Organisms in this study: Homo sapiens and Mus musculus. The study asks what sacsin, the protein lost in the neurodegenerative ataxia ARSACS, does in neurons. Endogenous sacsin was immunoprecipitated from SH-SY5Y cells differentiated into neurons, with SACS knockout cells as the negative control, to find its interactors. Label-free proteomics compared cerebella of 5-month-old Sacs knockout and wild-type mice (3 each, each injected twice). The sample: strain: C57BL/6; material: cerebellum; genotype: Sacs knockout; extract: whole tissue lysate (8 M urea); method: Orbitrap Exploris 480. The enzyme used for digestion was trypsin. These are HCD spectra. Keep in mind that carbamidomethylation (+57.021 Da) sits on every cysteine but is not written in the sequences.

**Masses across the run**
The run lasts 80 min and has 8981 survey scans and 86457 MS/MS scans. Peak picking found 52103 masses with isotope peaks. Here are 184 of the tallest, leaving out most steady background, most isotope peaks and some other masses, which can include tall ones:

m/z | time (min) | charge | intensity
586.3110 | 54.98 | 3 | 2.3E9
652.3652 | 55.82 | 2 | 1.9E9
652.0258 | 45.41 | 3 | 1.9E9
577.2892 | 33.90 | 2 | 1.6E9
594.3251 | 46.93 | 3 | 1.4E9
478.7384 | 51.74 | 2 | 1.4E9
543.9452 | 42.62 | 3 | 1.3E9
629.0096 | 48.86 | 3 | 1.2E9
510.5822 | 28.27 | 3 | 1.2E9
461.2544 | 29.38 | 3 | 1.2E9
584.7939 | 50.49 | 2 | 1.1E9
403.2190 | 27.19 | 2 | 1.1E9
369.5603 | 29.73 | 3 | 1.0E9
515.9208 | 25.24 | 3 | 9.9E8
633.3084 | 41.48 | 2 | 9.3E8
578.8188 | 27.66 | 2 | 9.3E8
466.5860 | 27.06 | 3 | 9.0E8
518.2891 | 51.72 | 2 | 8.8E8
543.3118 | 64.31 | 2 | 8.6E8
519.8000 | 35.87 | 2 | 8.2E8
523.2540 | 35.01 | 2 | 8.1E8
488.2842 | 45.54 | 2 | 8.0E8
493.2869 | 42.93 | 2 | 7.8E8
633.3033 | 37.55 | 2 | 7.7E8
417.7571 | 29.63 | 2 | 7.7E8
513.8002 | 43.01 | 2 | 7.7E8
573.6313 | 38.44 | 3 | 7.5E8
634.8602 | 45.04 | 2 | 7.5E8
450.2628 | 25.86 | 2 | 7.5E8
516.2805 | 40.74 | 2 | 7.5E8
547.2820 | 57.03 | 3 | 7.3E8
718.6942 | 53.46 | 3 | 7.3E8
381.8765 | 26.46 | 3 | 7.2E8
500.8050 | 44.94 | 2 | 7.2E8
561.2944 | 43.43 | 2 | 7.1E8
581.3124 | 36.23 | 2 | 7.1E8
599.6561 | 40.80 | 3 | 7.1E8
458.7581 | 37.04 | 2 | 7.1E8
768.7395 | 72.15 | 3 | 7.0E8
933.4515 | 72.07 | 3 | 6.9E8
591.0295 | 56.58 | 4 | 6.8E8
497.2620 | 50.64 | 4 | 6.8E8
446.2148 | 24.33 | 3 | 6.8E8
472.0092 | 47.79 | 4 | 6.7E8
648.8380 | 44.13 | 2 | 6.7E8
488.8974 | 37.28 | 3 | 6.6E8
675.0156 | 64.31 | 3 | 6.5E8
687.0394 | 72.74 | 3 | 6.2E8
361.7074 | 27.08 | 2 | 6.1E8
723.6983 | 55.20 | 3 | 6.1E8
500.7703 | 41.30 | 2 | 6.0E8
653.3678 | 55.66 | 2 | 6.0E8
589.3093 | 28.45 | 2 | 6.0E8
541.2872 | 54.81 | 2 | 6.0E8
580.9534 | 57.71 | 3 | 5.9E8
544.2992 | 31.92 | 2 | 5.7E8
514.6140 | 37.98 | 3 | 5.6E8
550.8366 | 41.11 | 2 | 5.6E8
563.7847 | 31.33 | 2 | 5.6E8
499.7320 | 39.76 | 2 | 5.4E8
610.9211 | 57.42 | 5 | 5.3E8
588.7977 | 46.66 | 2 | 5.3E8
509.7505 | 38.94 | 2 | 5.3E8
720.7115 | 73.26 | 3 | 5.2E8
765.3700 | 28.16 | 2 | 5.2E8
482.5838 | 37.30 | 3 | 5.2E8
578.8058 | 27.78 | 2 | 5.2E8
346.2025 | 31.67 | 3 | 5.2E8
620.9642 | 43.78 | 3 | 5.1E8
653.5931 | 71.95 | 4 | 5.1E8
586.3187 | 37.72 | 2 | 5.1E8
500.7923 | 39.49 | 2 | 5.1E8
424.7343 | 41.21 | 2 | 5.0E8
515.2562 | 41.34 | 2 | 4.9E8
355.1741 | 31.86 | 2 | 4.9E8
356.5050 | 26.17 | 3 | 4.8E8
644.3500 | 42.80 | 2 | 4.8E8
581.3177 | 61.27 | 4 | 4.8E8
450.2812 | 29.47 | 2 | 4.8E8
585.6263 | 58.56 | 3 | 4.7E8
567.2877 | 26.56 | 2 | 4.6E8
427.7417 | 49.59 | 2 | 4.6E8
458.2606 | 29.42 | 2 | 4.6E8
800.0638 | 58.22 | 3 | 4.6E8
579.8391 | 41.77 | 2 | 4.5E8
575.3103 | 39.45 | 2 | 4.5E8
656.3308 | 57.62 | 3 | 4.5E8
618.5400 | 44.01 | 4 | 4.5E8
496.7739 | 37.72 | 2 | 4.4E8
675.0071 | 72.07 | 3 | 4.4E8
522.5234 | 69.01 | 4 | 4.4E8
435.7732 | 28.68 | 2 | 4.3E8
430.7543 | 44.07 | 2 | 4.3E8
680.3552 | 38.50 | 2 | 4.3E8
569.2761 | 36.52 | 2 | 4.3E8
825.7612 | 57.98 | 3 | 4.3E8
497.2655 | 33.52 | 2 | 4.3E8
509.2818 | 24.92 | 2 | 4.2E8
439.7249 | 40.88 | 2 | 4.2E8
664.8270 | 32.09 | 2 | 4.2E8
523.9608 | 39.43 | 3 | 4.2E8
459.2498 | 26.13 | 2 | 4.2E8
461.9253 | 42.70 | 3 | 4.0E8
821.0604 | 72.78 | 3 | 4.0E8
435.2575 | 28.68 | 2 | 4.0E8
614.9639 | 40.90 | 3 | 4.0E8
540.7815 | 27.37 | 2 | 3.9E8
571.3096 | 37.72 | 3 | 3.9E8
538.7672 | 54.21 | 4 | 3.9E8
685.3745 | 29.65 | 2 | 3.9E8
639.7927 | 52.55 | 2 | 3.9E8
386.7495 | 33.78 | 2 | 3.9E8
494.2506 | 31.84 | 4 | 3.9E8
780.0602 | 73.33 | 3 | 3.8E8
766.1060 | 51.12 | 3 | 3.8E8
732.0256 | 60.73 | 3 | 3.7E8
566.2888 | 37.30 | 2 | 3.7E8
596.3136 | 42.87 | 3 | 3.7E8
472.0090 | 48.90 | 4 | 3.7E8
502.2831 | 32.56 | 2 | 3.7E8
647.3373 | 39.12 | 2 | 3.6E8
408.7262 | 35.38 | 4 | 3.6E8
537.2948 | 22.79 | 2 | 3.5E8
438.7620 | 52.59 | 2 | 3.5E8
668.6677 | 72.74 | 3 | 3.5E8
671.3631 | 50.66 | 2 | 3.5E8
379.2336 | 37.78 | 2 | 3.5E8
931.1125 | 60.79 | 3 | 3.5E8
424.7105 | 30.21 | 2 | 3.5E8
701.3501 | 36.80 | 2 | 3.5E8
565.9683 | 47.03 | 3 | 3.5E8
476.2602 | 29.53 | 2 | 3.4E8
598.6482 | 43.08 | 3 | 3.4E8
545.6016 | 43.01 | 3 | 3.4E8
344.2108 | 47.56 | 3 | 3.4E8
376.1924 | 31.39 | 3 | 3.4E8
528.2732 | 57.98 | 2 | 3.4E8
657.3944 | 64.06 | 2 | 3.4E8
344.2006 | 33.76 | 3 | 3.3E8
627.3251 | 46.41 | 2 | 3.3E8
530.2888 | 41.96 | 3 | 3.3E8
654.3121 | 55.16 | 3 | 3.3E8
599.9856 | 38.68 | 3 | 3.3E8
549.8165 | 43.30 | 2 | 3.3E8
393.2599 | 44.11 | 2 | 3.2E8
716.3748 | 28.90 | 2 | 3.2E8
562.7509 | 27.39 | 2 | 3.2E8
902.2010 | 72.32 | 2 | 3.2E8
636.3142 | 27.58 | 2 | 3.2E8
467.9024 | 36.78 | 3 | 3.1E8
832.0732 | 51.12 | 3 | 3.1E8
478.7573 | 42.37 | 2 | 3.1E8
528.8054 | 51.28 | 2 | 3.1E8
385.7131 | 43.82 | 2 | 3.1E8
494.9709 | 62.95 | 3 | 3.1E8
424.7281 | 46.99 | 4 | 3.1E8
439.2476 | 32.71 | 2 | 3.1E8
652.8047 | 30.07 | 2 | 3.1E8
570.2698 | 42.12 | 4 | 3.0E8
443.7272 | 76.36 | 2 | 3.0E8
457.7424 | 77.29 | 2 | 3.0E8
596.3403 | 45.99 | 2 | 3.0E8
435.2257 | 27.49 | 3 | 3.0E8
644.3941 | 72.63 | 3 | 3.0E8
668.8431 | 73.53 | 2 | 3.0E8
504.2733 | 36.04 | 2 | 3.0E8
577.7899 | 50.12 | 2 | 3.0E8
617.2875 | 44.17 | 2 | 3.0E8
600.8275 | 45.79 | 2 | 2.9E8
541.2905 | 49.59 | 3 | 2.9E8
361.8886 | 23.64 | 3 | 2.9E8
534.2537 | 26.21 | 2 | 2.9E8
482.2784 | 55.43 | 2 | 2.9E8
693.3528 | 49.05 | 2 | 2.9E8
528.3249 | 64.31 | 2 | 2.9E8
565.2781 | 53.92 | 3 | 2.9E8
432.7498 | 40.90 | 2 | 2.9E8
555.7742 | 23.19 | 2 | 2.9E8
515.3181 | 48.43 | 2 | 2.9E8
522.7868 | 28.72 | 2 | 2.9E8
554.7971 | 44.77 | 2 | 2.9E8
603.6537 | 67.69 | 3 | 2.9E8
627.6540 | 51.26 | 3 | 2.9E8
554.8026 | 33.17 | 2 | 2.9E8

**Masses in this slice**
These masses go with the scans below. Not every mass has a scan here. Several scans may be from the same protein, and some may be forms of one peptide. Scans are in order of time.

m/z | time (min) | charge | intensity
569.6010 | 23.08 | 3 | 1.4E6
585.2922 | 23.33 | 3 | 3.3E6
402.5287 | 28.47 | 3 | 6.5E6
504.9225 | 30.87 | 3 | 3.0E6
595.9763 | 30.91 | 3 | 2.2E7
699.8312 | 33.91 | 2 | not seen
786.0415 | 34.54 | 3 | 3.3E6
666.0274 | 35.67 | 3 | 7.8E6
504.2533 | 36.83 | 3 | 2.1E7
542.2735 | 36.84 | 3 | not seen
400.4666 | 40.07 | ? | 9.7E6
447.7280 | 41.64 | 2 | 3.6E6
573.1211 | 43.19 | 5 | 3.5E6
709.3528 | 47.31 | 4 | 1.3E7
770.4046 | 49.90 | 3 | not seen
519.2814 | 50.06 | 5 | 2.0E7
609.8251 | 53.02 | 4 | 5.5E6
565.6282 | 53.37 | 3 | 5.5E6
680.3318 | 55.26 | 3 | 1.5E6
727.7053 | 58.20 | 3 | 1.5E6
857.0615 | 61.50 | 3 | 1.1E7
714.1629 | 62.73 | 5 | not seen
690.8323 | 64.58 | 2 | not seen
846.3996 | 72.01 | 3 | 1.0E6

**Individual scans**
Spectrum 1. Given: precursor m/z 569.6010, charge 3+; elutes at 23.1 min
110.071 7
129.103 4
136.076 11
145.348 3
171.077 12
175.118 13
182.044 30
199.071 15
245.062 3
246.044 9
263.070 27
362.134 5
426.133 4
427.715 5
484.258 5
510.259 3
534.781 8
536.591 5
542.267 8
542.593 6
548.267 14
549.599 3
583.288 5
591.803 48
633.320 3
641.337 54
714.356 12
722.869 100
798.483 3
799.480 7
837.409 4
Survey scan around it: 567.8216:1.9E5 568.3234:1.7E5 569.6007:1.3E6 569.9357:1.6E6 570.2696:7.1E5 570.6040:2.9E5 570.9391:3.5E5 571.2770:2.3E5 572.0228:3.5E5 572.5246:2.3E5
Leading candidate: DM(ox)YVNTIGHREAER
Estimated probability: 0.99
Peak assignments:
110.071	imm. H
136.076	imm. Y
175.118	y_1
199.071	b_2-CH4SO
245.062	b_2-H2O
263.070	b_2
362.134	b_3-CH4SO
426.133	b_3
427.715	y_7++
484.258	y_8++
534.781	y_9++
548.267	precursor-CH4SO+++
583.288	y_10-NH3++
591.803	y_10++
641.337	y_11++
714.356	y_12-NH3++
722.869	y_12++

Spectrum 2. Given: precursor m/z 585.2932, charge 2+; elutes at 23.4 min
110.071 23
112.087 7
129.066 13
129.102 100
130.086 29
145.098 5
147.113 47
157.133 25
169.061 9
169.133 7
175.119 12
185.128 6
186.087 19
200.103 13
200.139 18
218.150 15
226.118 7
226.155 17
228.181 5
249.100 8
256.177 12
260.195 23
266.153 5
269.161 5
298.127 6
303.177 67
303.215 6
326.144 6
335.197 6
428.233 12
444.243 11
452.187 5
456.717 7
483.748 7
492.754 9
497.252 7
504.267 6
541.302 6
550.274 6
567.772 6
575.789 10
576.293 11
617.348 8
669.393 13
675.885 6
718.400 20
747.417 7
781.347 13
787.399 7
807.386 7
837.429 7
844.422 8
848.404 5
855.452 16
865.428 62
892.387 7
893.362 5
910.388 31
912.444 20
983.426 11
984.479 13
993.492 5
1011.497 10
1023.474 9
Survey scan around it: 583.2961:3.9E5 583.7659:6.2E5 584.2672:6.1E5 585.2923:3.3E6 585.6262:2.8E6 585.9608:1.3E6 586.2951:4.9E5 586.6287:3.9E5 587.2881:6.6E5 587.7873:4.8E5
Leading candidate: GQEHTIDELK
Estimated probability: 0.99
Peak assignments:
110.071	imm. H
129.102	y_1-H2O
130.086	y_1-NH3
147.113	y_1
169.061	b_2-NH3
186.087	b_2
260.195	y_2
428.233	y_7++
452.187	b_4
483.748	y_8-H2O++
492.754	y_8++
504.267	y_4
576.293	precursor-H2O++
617.348	y_5
718.400	y_6
781.347	b_7
855.452	y_7
892.387	b_8-H2O
893.362	b_8-NH3
910.388	b_8
1023.474	b_9

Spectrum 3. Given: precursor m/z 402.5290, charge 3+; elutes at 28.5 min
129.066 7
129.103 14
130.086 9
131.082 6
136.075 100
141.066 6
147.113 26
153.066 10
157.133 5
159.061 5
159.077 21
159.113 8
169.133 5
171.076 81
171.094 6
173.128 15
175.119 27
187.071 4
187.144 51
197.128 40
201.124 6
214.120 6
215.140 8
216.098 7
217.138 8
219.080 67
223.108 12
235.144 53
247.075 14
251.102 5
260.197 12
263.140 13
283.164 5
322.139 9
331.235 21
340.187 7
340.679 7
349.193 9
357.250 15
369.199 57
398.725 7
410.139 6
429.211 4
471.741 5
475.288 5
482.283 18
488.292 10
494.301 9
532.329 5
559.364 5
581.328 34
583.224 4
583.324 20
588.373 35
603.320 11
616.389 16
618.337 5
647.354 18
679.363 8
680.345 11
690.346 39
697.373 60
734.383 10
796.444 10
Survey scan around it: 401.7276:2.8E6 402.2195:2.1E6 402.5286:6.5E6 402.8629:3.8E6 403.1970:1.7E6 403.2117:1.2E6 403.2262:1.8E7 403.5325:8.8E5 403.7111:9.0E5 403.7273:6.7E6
Leading candidate: DMYVNTIGHR
Estimated probability: 0.99
Peak assignments:
136.075	imm. Y
175.119	y_1
219.080	a_2
247.075	b_2
283.164	y_5-H2O++
340.187	y_6-H2O++
340.679	y_6-NH3++
349.193	y_6++
369.199	y_3
398.725	y_7++
410.139	b_3
471.741	y_8-NH3++
482.283	y_4
679.363	y_6-H2O
680.345	y_6-NH3
697.373	y_6
796.444	y_7

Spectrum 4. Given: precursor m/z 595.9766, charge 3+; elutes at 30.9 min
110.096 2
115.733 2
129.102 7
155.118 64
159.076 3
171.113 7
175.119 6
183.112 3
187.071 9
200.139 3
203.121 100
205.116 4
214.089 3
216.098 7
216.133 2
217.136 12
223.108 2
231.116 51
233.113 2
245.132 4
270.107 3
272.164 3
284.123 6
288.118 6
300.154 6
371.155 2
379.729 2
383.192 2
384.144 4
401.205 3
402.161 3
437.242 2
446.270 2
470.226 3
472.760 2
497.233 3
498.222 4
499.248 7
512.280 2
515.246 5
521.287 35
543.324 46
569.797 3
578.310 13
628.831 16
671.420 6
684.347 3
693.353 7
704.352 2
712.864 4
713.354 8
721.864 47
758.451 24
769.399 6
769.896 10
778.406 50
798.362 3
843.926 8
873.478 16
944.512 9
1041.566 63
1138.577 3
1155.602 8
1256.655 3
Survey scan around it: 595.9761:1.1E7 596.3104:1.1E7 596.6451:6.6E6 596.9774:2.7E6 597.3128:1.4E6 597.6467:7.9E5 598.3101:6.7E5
Leading candidate: VMLGETNPADSKPGTIR
Estimated probability: 0.99
Peak assignments:
159.076	internal GT
171.113	internal LG
175.119	y_1
187.071	internal GE
203.121	a_2
216.098	internal TN
216.133	internal SK
217.136	internal ML-CO
231.116	b_2
245.132	internal ML
270.107	internal GET-H2O
272.164	y_5++
284.123	internal PAD
288.118	internal GET
300.154	internal LGE
371.155	internal PADS
379.729	y_7++
401.205	internal LGET
402.161	internal GETN
437.242	y_8++
446.270	y_4
472.760	y_9++
499.248	internal PADSK
512.280	y_10-H2O++
521.287	y_10++
543.324	y_5
569.797	y_11-NH3++
578.310	y_11++
628.831	y_12++
671.420	y_6
684.347	y_13-H2O++
693.353	y_13++
712.864	y_14-H2O++
713.354	y_14-NH3++
721.864	y_14++
758.451	y_7
769.399	y_15-H2O++
769.896	y_15-NH3++
778.406	y_15++
843.926	y_16++
873.478	y_8
944.512	y_9
1041.566	y_10
1138.577	y_11-NH3
1155.602	y_11
1256.655	y_12

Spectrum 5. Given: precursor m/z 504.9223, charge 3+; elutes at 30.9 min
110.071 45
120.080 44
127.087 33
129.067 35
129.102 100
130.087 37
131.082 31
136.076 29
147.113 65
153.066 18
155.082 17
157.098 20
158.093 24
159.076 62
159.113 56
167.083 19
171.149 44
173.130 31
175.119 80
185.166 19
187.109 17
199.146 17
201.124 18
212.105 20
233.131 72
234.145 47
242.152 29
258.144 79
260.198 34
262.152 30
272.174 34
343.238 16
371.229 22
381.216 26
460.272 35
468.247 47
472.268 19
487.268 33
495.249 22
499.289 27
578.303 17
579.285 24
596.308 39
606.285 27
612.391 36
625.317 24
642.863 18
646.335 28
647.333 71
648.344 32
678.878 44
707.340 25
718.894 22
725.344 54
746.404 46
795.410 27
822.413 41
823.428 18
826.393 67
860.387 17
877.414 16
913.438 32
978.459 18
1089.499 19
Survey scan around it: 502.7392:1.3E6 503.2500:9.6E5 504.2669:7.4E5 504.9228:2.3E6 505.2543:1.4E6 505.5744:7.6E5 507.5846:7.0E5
Leading candidate: TGVIQTSTEQSFSK
Estimated probability: 0.99
Peak assignments:
120.080	imm. F
129.102	y_1-H2O
130.087	y_1-NH3
131.082	a_2
147.113	y_1
159.076	b_2
234.145	y_2
258.144	b_3
371.229	b_4
381.216	y_3
468.247	y_4
499.289	b_5
578.303	y_5-H2O
579.285	y_5-NH3
596.308	y_5
707.340	y_6-H2O
725.344	y_6
826.393	y_7
913.438	y_8

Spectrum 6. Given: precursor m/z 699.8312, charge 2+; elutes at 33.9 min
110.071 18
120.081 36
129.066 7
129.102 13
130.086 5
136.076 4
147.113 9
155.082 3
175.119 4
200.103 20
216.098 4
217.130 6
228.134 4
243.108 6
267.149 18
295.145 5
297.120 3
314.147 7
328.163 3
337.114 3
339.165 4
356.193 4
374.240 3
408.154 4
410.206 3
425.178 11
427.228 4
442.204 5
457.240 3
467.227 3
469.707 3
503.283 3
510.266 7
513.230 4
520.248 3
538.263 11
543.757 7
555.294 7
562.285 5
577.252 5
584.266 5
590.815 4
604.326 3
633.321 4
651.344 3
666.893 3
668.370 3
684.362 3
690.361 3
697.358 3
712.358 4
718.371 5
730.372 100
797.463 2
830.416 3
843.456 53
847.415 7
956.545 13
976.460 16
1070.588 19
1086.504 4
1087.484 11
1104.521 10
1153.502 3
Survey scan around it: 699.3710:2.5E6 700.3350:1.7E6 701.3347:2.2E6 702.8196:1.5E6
Leading candidate: FFQEENTENLK
Estimated probability: 0.99
Peak assignments:
120.081	imm. F
129.102	y_1-H2O
130.086	y_1-NH3
147.113	y_1
267.149	a_2
295.145	b_2
374.240	y_3
503.283	y_4
543.757	y_9-H2O++
604.326	y_5
718.371	y_6
847.415	y_7
976.460	y_8
1086.504	y_9-H2O
1087.484	y_9-NH3
1104.521	y_9

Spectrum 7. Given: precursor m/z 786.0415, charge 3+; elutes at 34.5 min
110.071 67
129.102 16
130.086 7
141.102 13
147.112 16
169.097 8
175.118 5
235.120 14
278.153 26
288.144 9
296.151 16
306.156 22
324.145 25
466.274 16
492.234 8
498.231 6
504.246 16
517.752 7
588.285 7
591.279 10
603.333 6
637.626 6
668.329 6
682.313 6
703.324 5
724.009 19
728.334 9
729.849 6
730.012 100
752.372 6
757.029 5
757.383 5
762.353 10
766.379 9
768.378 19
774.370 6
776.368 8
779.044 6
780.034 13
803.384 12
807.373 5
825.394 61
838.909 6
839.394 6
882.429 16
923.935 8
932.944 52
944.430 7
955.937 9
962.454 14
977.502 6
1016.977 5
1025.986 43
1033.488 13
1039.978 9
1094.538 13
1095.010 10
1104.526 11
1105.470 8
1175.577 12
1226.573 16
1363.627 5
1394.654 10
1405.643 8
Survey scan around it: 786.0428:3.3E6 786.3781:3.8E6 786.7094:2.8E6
Leading candidate: APHWTSASLTEAAAHPHSPEMK
Estimated probability: 0.99
Peak assignments:
110.071	imm. H
129.102	y_1-H2O
130.086	y_1-NH3
141.102	a_2
147.112	y_1
169.097	b_2
235.120	internal PH
278.153	y_2
288.144	b_3-H2O
296.151	internal HW-CO
306.156	b_3
324.145	internal HW
492.234	b_4
504.246	y_4
517.752	b_10-H2O++
588.285	y_11++
591.279	y_5
703.324	y_13++
728.334	y_6
730.012	y_20+++
766.379	b_15++
780.034	precursor-H2O+++
803.384	y_15++
807.373	y_7-H2O
825.394	y_7
838.909	y_16++
882.429	y_17++
923.935	y_18-H2O++
932.944	y_18++
944.430	y_8-H2O
962.454	y_8
1016.977	y_19-H2O++
1025.986	y_19++
1033.488	y_9
1039.978	b_20++
1104.526	y_10
1175.577	y_11
1394.654	b_14
1405.643	y_13

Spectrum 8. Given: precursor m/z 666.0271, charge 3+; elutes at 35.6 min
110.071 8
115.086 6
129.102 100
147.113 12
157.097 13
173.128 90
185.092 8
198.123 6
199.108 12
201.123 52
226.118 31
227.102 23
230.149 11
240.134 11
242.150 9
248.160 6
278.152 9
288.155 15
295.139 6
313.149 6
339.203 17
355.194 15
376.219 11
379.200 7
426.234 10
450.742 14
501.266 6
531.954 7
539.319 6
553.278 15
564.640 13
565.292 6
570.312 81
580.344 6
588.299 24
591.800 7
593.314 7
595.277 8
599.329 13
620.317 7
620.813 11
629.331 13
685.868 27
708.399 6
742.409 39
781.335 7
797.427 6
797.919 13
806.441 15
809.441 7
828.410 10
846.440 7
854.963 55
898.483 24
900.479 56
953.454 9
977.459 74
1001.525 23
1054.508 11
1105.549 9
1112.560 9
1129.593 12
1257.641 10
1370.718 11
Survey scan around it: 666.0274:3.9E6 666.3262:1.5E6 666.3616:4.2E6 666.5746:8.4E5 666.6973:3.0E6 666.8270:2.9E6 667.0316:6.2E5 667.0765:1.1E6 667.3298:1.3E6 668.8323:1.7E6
Leading candidate: SLSPQLLQQTPSKPDGATK
Estimated probability: 0.99
Peak assignments:
129.102	y_1-H2O
147.113	y_1
157.097	internal SP-CO
173.128	a_2
185.092	internal SP
198.123	internal PQ-CO
199.108	internal TP
201.123	b_2
226.118	internal PQ
230.149	y_2-H2O
242.150	internal QL
248.160	y_2
288.155	b_3
295.139	internal SPQ-H2O
313.149	internal SPQ
339.203	internal PQL
376.219	y_4
426.234	internal LSPQ
450.742	y_9++
501.266	y_10++
565.292	y_11++
570.312	y_16+++
580.344	internal PQLLQ
588.299	y_6
620.317	y_12-H2O++
620.813	y_12-NH3++
629.331	y_12++
685.868	y_13++
708.399	internal PQLLQQ
742.409	y_14++
797.427	y_15-H2O++
797.919	y_15-NH3++
806.441	y_15++
854.963	y_16++
898.483	y_17++
900.479	y_9
1001.525	y_10
1112.560	y_11-NH3
1129.593	y_11
1257.641	y_12
1370.718	y_13

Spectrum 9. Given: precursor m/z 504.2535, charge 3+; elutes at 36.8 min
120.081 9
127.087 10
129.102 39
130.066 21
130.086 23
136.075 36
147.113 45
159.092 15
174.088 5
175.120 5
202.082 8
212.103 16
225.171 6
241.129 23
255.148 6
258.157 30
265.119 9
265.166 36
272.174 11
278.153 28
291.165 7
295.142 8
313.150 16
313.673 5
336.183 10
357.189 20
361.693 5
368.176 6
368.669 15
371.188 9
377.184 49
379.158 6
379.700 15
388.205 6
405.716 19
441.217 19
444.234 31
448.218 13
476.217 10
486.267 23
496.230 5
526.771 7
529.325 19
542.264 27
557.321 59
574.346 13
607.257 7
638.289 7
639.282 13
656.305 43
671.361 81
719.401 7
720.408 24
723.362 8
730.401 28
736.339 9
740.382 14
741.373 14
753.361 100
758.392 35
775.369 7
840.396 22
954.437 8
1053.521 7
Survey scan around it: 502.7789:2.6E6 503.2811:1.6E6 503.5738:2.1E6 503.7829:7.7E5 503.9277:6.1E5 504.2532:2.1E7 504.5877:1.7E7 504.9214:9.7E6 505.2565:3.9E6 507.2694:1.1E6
Leading candidate: TRWLNSPNTYMK
Estimated probability: 0.99
Peak assignments:
129.102	y_1-H2O
130.086	y_1-NH3
136.075	imm. Y
147.113	y_1
159.092	imm. W
174.088	internal NS-CO
202.082	internal NS
212.103	internal PN
241.129	b_2-NH3
258.157	b_2
265.119	internal TY
278.153	y_2
295.142	internal PNT-H2O
313.150	internal PNT
336.183	b_5++
368.176	y_6-H2O++
368.669	y_6-NH3++
371.188	b_6-NH3++
377.184	y_6++
379.158	internal NTY
379.700	b_6++
441.217	y_3
444.234	b_3
476.217	internal PNTY
526.771	b_9-H2O++
529.325	a_4
542.264	y_4
557.321	b_4
607.257	internal PNTYM
638.289	y_5-H2O
639.282	y_5-NH3
656.305	y_5
671.361	b_5
730.401	a_6
736.339	y_6-NH3
740.382	b_6-H2O
741.373	b_6-NH3
753.361	y_6
758.392	b_6
840.396	y_7
954.437	y_8
1053.521	b_9-NH3

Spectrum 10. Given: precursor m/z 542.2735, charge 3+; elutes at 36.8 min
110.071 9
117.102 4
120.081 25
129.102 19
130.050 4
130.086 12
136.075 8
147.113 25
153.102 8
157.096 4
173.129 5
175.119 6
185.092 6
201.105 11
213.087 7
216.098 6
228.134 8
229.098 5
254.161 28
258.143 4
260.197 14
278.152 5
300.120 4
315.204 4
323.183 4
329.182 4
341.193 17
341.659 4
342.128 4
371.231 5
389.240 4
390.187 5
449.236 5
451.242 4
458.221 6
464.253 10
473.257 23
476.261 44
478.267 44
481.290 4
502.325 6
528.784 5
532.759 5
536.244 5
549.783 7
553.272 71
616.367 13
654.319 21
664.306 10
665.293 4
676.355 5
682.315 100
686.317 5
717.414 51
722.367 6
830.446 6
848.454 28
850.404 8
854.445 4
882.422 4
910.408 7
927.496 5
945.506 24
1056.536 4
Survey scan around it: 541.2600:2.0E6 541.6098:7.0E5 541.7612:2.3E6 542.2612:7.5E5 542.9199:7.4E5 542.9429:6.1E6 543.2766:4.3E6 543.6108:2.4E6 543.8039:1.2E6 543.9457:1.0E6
Leading candidate: no peptide assigned

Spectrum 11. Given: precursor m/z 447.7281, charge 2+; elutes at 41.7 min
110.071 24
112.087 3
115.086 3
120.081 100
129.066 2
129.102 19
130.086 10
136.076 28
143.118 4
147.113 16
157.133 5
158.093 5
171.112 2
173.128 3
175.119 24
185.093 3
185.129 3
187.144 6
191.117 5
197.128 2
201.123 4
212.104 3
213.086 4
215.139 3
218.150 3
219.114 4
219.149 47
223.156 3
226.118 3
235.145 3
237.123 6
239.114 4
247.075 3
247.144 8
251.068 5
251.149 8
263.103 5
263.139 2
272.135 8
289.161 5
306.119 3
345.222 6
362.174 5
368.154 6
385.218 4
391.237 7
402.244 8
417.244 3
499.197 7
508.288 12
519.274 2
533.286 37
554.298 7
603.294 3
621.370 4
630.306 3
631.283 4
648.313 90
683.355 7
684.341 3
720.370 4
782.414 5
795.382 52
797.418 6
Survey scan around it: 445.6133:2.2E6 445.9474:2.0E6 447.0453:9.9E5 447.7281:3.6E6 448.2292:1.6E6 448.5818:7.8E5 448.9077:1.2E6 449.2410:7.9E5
Leading candidate: VFDMLNR
Estimated probability: 0.99
Peak assignments:
112.087	imm. R-NH3
120.081	imm. F
158.093	y_1-NH3
175.119	y_1
219.149	a_2
247.075	internal DM
247.144	b_2
263.103	internal FD
272.135	y_2-NH3
289.161	y_2
362.174	b_3
385.218	y_3-NH3
402.244	y_3
533.286	y_4
630.306	y_5-H2O
631.283	y_5-NH3
648.313	y_5
795.382	y_6
Probable co-eluting peptide: LHPDGTVLYGLR, 3+, precursor 447.58. Ions: b_2 251.149, y_3 345.222, y_4 508.288, y_5 621.370, b_7 720.370

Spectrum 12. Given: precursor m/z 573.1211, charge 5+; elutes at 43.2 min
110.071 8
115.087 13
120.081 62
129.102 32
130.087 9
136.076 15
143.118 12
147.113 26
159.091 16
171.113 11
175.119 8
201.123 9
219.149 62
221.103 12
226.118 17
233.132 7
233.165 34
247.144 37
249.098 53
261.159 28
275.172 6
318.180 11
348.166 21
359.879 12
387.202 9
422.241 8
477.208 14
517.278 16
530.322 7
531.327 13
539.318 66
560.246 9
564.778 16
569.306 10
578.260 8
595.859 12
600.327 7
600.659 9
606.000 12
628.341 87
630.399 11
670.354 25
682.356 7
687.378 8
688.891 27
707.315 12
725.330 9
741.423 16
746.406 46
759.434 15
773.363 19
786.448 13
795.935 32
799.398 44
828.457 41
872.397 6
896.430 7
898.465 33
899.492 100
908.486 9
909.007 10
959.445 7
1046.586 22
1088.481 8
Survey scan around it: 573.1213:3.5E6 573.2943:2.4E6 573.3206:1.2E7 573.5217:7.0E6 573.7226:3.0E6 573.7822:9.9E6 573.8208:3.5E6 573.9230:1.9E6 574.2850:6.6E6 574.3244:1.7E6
Leading candidate: LFVAVKPYQPQVDGEIPLHRGDRVK
Estimated probability: 0.90
Peak assignments:
110.071	imm. H
120.081	imm. F
129.102	y_1-H2O
130.087	y_1-NH3
136.076	imm. Y
147.113	y_1
233.165	a_2
261.159	b_2
359.879	y_9+++
517.278	internal KPYQ
539.318	y_9++
595.859	y_10++
606.000	y_16+++
688.891	y_12++
746.406	y_13++
795.935	y_14++
899.492	y_16-H2O++
908.486	y_16++
1046.586	b_9
Probable co-eluting peptide: VFASLPQVER, 2+, precursor 573.32. Ions: y_1 175.119, b_2 247.144, b_3 318.180, y_5 628.341, y_6 741.423, y_7 828.457

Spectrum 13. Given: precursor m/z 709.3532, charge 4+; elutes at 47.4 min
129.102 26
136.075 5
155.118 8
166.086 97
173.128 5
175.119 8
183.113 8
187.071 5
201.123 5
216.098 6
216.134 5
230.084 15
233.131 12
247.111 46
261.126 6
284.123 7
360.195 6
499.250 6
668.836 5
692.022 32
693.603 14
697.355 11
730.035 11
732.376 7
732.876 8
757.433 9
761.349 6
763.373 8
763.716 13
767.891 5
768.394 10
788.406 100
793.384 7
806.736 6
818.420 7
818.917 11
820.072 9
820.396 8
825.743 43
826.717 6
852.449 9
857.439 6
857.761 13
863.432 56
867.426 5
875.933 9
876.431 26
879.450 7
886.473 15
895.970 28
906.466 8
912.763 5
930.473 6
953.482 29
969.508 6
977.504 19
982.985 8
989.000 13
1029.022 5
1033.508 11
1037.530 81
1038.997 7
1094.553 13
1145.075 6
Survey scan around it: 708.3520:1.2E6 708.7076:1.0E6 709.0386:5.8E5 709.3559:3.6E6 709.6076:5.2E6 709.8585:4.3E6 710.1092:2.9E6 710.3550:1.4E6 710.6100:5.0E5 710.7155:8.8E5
Leading candidate: VM(ox)LGETNPADSKPGTIRGDFCIQVGR
Estimated probability: 0.99
Peak assignments:
175.119	y_1
183.113	b_2-CH4SO
187.071	internal GE
216.098	internal TN
216.134	internal SK
233.131	internal M(ox)L-CO
247.111	b_2
261.126	internal M(ox)L
284.123	internal PAD
360.195	b_3
499.250	internal PADSK
692.022	y_19+++
697.355	b_7-CH4SO
730.035	y_20+++
732.376	y_6
761.349	b_7
763.716	y_21+++
788.406	y_14++
806.736	y_22+++
825.743	y_23+++
852.449	y_15++
863.432	y_24+++
879.450	y_7
895.970	y_16++
953.482	y_17++
989.000	y_18++
1029.022	y_19-NH3++
1037.530	y_19++
1094.553	y_20++
1145.075	y_21++

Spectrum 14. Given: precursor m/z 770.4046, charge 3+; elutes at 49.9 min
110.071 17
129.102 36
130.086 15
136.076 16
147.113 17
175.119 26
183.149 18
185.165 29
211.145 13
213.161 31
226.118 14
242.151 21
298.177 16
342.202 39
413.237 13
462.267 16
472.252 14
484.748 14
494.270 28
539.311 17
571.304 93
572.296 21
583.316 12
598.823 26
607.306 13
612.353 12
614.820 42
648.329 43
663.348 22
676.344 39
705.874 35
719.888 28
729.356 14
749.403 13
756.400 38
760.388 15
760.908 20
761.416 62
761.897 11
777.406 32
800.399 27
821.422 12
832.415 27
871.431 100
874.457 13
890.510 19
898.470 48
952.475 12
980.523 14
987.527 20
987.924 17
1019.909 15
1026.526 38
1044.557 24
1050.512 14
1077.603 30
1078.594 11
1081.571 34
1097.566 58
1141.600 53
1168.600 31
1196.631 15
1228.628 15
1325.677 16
Leading candidate: KDEWGLAAPISPGPLTPM(ox)REK
Estimated probability: 0.99
Peak assignments:
129.102	y_1-H2O
130.086	y_1-NH3
147.113	y_1
183.149	internal PI-CO
211.145	internal PI
226.118	b_2-H2O
242.151	internal GLA
298.177	internal PIS
462.267	y_8-CH4SO++
484.748	b_9++
494.270	y_8++
571.304	y_10++
614.820	y_11++
676.344	y_5
719.888	y_13++
729.356	b_6
777.406	y_6
800.399	b_7
871.431	b_8
987.527	y_8
1026.526	y_9-H2O
1044.557	y_9
1077.603	y_10-CH4SO
1081.571	b_10
1141.600	y_10
1168.600	b_11
1228.628	y_11

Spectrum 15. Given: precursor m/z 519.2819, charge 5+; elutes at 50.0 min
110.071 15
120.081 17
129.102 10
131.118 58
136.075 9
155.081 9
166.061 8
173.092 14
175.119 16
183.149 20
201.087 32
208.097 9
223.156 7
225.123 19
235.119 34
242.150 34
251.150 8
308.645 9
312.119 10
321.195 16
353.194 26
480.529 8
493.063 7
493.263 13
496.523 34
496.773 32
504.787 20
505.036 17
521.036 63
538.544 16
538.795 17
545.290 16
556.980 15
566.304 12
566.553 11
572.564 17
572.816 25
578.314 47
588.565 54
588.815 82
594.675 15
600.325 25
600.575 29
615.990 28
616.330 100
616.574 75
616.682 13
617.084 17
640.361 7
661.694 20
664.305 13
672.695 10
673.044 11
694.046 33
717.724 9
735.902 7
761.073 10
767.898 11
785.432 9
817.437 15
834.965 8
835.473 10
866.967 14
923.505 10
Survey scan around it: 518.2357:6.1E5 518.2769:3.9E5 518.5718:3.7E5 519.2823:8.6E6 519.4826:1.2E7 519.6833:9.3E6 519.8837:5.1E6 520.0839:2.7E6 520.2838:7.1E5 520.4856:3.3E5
Leading candidate: LQAEAPHIVVGTPGRVFDM(ox)LNRR
Estimated probability: 0.99
Peak assignments:
110.071	imm. H
120.081	imm. F
175.119	y_1
225.123	b_2-NH3
242.150	b_2
321.195	y_5-CH4SO++
353.194	y_5++
493.263	y_12+++
545.290	y_14+++
578.314	y_15+++
600.325	b_12-NH3++
661.694	y_17+++
694.046	y_18+++
717.724	y_19+++
735.902	y_13-CH4SO++
767.898	y_13++
785.432	y_14-CH4SO++
817.437	y_14++
834.965	y_15-CH4SO++
835.473	y_15-CH4SO++ iso1
866.967	y_15++
923.505	y_16++

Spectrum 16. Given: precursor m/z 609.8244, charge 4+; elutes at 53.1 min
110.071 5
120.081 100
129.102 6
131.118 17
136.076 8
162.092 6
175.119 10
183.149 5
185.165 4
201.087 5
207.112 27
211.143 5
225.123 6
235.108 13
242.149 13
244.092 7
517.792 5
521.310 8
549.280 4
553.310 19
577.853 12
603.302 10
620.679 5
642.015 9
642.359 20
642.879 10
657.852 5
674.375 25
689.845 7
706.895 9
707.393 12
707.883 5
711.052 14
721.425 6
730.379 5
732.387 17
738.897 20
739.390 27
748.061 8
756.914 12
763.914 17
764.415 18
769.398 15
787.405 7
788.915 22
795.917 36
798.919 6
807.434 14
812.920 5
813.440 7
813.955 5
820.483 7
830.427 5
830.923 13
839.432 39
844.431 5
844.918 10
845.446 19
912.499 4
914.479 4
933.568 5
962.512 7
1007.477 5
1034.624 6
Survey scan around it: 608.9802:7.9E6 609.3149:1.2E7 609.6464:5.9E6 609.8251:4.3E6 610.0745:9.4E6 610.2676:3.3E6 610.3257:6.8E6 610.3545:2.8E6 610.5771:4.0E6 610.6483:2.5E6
Relative to scan 15, this peptide measures about 156.10 Da lighter. Recurring here: scan 15's b_2 and y_1. Moved by the same mass, divided by the ion's charge: scan 15's y_13++ to 689.845 (y_12++ here), y_14++ to 739.390 (y_13++ here), y_15++ to 788.915 (y_14++ here), y_16++ to 845.446 (y_15++ here), y_18+++ to 642.015 (y_17+++ here).
Leading candidate: LQAEAPHIVVGTPGRVFDM(ox)LNR
Estimated probability: 0.90
Peak assignments:
110.071	imm. H
120.081	imm. F
175.119	y_1
225.123	b_2-NH3
242.149	b_2
549.280	y_4
642.015	y_17+++
657.852	y_12-CH4SO++
689.845	y_12++
730.379	y_13-H2O++
732.387	y_20+++
739.390	y_13++
756.914	y_14-CH4SO++
763.914	b_15++
764.415	b_15++ iso1
788.915	y_14++
845.446	y_15++
962.512	y_17++

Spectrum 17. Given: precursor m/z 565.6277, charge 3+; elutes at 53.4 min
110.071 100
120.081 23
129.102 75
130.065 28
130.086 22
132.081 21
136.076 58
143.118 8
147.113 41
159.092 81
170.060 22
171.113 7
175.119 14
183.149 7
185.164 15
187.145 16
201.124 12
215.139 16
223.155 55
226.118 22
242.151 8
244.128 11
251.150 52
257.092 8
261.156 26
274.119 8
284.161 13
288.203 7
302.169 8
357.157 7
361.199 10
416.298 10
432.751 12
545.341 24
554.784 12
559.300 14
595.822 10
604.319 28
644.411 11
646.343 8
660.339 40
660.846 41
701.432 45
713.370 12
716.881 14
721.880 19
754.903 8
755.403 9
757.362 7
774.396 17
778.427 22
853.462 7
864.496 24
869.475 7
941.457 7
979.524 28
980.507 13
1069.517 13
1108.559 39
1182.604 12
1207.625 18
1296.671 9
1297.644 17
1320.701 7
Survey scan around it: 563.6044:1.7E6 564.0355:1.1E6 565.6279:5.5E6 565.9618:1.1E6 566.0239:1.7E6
Leading candidate: WSTLVEDYGVELRK
Estimated probability: 0.99
Peak assignments:
129.102	y_1-H2O
130.086	y_1-NH3
136.076	imm. Y
147.113	y_1
159.092	imm. W
274.119	b_2
284.161	internal STL-H2O
302.169	internal STL
357.157	b_3-H2O
416.298	y_3
432.751	y_7++
545.341	y_4
554.784	y_9++
604.319	y_10++
644.411	y_5
701.432	y_6
754.903	y_13++
755.403	y_13++ iso1
864.496	y_7
979.524	y_8
1108.559	y_9
1207.625	y_10
1320.701	y_11

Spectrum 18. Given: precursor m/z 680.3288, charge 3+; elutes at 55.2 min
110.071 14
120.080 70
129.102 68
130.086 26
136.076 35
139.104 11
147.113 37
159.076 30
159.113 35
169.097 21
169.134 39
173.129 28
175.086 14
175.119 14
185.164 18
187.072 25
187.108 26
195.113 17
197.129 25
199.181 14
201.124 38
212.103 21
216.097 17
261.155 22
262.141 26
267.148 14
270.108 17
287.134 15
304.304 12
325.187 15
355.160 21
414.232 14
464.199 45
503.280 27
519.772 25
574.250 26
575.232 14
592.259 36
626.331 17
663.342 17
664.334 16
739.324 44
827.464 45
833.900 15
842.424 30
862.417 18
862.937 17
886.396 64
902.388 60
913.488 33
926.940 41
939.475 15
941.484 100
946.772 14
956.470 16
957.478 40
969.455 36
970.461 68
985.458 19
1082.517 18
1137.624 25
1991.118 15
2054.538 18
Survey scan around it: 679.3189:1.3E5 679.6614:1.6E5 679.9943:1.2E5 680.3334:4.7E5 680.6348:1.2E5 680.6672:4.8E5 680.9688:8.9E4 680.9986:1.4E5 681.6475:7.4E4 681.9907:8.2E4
Leading candidate: VSEGPRP(ox)FAPVFFQSDDK
Estimated probability: 0.30
Next best: VSEGP(ox)RPFAPVFFQSDDK [0.05]; something unlisted [0.65]
Peak assignments (best match):
120.080	imm. F
129.102	y_1-H2O
130.086	y_1-NH3
147.113	y_1
159.076	internal EG-CO
159.113	a_2
169.097	b_2-H2O
169.134	internal PV-CO
187.072	internal EG
187.108	b_2
197.129	internal PV
216.097	internal QS
262.141	y_2
355.160	b_4-H2O
464.199	y_4
574.250	y_5-H2O
575.232	y_5-NH3
592.259	y_5
626.331	b_6
739.324	y_6
833.900	y_14++
862.417	y_15++
886.396	y_7
926.940	y_16++
939.475	b_9-H2O
957.478	b_9
970.461	y_17++
985.458	y_8
1082.517	y_9

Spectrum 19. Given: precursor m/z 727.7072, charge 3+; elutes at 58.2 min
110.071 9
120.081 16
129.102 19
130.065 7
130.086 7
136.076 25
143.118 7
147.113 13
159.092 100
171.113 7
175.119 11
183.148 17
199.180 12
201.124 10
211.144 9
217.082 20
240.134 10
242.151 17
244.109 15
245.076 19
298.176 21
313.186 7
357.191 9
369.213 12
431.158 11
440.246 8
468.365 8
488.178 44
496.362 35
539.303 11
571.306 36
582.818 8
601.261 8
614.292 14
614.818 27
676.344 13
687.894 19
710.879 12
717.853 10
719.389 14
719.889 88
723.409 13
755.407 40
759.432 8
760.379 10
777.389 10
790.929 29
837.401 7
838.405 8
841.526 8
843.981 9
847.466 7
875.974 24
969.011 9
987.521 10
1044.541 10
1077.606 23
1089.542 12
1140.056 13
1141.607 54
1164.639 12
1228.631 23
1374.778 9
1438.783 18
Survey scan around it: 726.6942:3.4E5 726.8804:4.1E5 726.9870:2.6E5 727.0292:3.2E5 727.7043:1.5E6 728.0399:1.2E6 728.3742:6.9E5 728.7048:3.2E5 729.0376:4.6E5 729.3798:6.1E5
Compared with scan 14, the neutral mass is about 128.09 Da lighter. Shared peaks include that scan's y_6, y_8, y_9, y_10, y_10++, y_11, y_11++ and y_13++. Shifted by that mass: scan 14's b_6 to 601.261 (b_5 here).
Leading candidate: DEWGLAAPISPGPLTPM(ox)REK
Estimated probability: 0.99
Peak assignments:
129.102	y_1-H2O
130.086	y_1-NH3
143.118	internal GL-CO
147.113	y_1
159.092	imm. W
171.113	internal GL
183.148	internal PI-CO
201.124	internal IS
211.144	internal PI
217.082	a_2
240.134	internal AAP
242.151	internal GLA
244.109	internal WG
245.076	b_2
298.176	internal PIS
313.186	internal GLAA
357.191	internal WGL
369.213	internal APIS
431.158	b_3
488.178	b_4
539.303	y_10-CH4SO++
571.306	y_10++
582.818	y_11-CH4SO++
601.261	b_5
614.818	y_11++
676.344	y_5
687.894	y_13-CH4SO++
710.879	y_13-H2O++
719.889	y_13++
723.409	y_14-CH4SO++
755.407	y_14++
760.379	y_6-NH3
777.389	y_6
790.929	y_15++
843.981	y_17-CH4SO++
847.466	y_16++
875.974	y_17++
969.011	y_18++
987.521	y_8
1044.541	y_9
1077.606	y_10-CH4SO
1141.607	y_10
1164.639	y_11-CH4SO
1228.631	y_11
1374.778	y_13-CH4SO
1438.783	y_13

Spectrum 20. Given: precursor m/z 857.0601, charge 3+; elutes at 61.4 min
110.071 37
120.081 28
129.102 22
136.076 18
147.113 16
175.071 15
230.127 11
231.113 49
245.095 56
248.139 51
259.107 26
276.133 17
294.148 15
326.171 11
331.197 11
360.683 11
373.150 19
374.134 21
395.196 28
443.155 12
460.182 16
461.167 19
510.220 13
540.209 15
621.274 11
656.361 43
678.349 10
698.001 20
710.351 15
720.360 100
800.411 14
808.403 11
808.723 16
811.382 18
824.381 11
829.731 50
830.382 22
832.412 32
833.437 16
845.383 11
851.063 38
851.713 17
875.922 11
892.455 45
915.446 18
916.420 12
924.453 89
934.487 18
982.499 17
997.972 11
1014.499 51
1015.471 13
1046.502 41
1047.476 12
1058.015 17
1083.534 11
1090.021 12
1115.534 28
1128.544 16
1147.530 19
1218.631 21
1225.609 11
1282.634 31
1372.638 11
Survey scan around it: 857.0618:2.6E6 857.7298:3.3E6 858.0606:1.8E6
Leading candidate: QFDSPM(ox)PSPFHGGSFTLPLDTM(ox)K
Estimated probability: 0.99
Peak assignments:
110.071	imm. H
120.081	imm. F
129.102	y_1-H2O
147.113	y_1
245.095	internal PM(ox)
248.139	a_2
259.107	b_2-NH3
276.133	b_2
294.148	y_2
326.171	internal PLD
331.197	y_3-CH4SO
360.683	y_6++
373.150	b_3-H2O
374.134	b_3-NH3
395.196	y_3
460.182	b_4-H2O
461.167	b_4-NH3
510.220	y_4
656.361	y_6-CH4SO
678.349	y_13-CH4SO++
710.351	y_13++
720.360	y_6
800.411	y_15-CH4SO++
832.412	y_15++
833.437	y_7
851.063	precursor-H2O+++
875.922	y_16++
892.455	y_17-CH4SO++
915.446	y_17-H2O++
916.420	b_17-H2O++
924.453	y_17++
934.487	y_8
997.972	y_18++
1014.499	y_19-CH4SO++
1046.502	y_19++
1058.015	y_20-CH4SO++
1090.021	y_20++
1115.534	y_21-CH4SO++
1147.530	y_21++
1218.631	y_12-CH4SO
1225.609	y_11
1282.634	y_12

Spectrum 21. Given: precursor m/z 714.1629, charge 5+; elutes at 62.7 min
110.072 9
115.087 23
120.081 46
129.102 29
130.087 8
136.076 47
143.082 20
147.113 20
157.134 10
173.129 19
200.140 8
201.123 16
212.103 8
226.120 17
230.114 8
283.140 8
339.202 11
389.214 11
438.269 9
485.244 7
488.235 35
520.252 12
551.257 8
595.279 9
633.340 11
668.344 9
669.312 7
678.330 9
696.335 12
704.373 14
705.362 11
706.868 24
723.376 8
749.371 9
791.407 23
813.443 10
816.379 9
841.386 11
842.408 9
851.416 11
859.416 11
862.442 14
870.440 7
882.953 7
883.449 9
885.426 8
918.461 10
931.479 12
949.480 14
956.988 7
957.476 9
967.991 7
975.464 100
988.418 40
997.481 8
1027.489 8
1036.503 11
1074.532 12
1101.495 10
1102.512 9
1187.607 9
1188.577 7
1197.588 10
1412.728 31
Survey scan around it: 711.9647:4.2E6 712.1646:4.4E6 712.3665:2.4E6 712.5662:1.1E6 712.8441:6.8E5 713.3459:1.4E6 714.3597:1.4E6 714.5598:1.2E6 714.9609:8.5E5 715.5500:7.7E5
Leading candidate: AASAFFTYVSLNQEGKPM(ox)PVPQLVPETEDEKK
Estimated probability: 0.90
Peak assignments:
115.087	a_2
120.081	imm. F
129.102	y_1-H2O
130.087	y_1-NH3
136.076	imm. Y
143.082	b_2
147.113	y_1
173.129	internal SL-CO
201.123	internal SL
212.103	b_3-H2O
226.120	internal PQ
230.114	b_3
283.140	b_4-H2O
339.202	internal PQL
438.269	internal VPQL
488.235	y_8++
668.344	a_7
678.330	b_7-H2O
696.335	b_7
706.868	y_12++
749.371	y_6
841.386	b_8-H2O
870.440	y_23+++
918.461	y_16-NH3++
975.464	y_8
1027.489	b_10-H2O
1074.532	y_9
1187.607	y_10
1412.728	y_12

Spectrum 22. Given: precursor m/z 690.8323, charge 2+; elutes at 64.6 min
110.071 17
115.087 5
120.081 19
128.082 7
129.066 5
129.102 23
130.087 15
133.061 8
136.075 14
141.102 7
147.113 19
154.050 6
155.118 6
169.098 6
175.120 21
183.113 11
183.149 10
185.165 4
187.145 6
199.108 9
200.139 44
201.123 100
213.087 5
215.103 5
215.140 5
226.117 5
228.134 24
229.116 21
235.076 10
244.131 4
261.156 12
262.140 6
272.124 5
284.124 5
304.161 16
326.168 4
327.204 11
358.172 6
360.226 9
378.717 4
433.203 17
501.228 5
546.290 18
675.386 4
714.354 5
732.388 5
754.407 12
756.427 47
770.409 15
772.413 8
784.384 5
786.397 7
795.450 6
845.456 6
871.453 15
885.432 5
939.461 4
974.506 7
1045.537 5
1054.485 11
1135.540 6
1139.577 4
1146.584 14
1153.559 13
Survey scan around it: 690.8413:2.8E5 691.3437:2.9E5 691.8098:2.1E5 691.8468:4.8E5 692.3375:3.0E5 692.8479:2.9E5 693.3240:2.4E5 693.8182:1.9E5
Leading candidate: SM(ox)TAELEELVDK
Estimated probability: 0.90
Peak assignments:
129.102	y_1-H2O
130.087	y_1-NH3
147.113	y_1
235.076	b_2
244.131	y_2-H2O
262.140	y_2
272.124	b_3-CH4SO
358.172	y_6-NH3++
714.354	y_6-H2O
732.388	y_6
845.456	y_7
974.506	y_8
1045.537	y_9
1146.584	y_10

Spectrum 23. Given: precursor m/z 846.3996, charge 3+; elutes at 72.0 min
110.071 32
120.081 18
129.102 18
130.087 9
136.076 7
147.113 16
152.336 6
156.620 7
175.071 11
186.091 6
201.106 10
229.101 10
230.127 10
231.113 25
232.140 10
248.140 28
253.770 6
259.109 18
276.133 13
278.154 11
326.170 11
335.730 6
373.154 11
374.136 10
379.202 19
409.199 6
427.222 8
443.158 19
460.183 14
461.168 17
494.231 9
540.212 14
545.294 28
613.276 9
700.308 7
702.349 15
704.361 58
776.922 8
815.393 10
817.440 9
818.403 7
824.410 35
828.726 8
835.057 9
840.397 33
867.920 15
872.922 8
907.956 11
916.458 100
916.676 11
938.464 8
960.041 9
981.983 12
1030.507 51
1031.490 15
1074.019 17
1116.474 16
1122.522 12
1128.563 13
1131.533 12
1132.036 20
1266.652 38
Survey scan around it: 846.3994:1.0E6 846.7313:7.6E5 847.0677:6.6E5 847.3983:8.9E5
Compared with scan 20, this peptide measures about 31.98 Da lighter. The peaks in common include scan 20's b_2 and y_1. Shifted by that mass, divided by the ion's charge: scan 20's y_18++ to 981.983, y_19++ to 1030.507, y_20++ to 1074.019, y_21++ to 1131.533.
Leading candidate: QFDSPMPSPFHGGSFTLPLDTMK
Estimated probability: 0.99
Peak assignments:
110.071	imm. H
120.081	imm. F
129.102	y_1-H2O
130.087	y_1-NH3
147.113	y_1
201.106	internal PM-CO
229.101	internal PM
248.140	a_2
259.109	b_2-NH3
276.133	b_2
278.154	y_2
326.170	internal PLD
373.154	b_3-H2O
374.136	b_3-NH3
379.202	y_3
427.222	internal PLDT
460.183	b_4-H2O
461.168	b_4-NH3
494.231	y_4
702.349	y_13++
704.361	y_6
815.393	y_15-H2O++
817.440	y_7
824.410	y_15++
840.397	precursor-H2O+++
867.920	y_16++
907.956	y_17-NH3++
916.458	y_17++
981.983	y_18++
1030.507	y_19++
1074.019	y_20++
1116.474	b_10-H2O
1122.522	y_21-H2O++
1131.533	y_21++
1132.036	y_21++ iso1
1266.652	y_12

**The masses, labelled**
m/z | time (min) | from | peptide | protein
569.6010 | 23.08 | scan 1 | DM(ox)YVNTIGHREAER | Eci1
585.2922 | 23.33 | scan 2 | GQEHTIDELK | Map2
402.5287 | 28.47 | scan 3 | DMYVNTIGHR | Eci1
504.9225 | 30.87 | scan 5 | TGVIQTSTEQSFSK | Map2
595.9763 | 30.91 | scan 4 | VMLGETNPADSKPGTIR | Nme1nme2 (or a close relative)
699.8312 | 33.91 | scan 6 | FFQEENTENLK | Psmd12
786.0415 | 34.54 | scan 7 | APHWTSASLTEAAAHPHSPEMK | Map2
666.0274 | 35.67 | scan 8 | SLSPQLLQQTPSKPDGATK | Shank2
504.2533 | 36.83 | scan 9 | TRWLNSPNTYMK | Add3
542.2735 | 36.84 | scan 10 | unknown | -
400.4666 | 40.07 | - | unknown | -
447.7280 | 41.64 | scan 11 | VFDMLNR | Eif4a2 (or a close relative)
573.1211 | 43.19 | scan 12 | LFVAVKPYQPQVDGEIPLHRGDRVK | Shank2
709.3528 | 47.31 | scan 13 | VM(ox)LGETNPADSKPGTIRGDFCIQVGR | Nme1nme2 (or a close relative)
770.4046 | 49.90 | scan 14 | KDEWGLAAPISPGPLTPM(ox)REK | Map2
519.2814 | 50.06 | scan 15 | LQAEAPHIVVGTPGRVFDM(ox)LNRR | Eif4a2
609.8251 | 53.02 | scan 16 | LQAEAPHIVVGTPGRVFDM(ox)LNR | Eif4a2
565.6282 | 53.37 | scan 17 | WSTLVEDYGVELRK | Psmd12
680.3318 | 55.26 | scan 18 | VSEGPRP(ox)FAPVFFQSDDK (only a guess) | Map2, if the peptide is right
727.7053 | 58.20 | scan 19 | DEWGLAAPISPGPLTPM(ox)REK | Map2
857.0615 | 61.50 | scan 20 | QFDSPM(ox)PSPFHGGSFTLPLDTM(ox)K | Map2
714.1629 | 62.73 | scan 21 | AASAFFTYVSLNQEGKPM(ox)PVPQLVPETEDEKK | Acot7
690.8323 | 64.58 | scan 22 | SM(ox)TAELEELVDK | a variant or close relative of Shank2
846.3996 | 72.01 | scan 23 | QFDSPMPSPFHGGSFTLPLDTMK | Map2

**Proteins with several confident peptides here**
- Scans 1 and 3: 2 peptides of Enoyl-CoA delta isomerase 1, mitochondrial (Eci1, P42125). These scans cover residues 178-191 of its 289 residues.
- Scans 2, 5, 7, 14, 19, 20 and 23: 6 peptides of Microtubule-associated protein 2 (Map2, P20357). These scans cover residues 11-32, 273-293, 306-328, 466-479 and 484-493 of its 1828 residues. Scan 18 may belong here too.
- Scans 4 and 13: 2 peptides of Nucleoside diphosphate kinase (Nme1nme2, E9PZF0). These scans cover residues 89-114 of its 267 residues. Each could also come from a close relative.
- Scans 6 and 17: 2 peptides of 26S proteasome non-ATPase regulatory subunit 12 (Psmd12, Q9D8W5). These scans cover residues 213-223 and 317-330 of its 456 residues.
- Scans 8, 12 and 22: 3 peptides of SH3 and multiple ankyrin repeat domains protein 2 (Shank2, Q80Z38) or of its close relatives.
- Scans 11, 15 and 16: 3 peptides of Eukaryotic initiation factor 4A-II (Eif4a2, P10630). These scans cover residues 148-170 of its 407 residues. 1 of the peptides could also come from a close relative.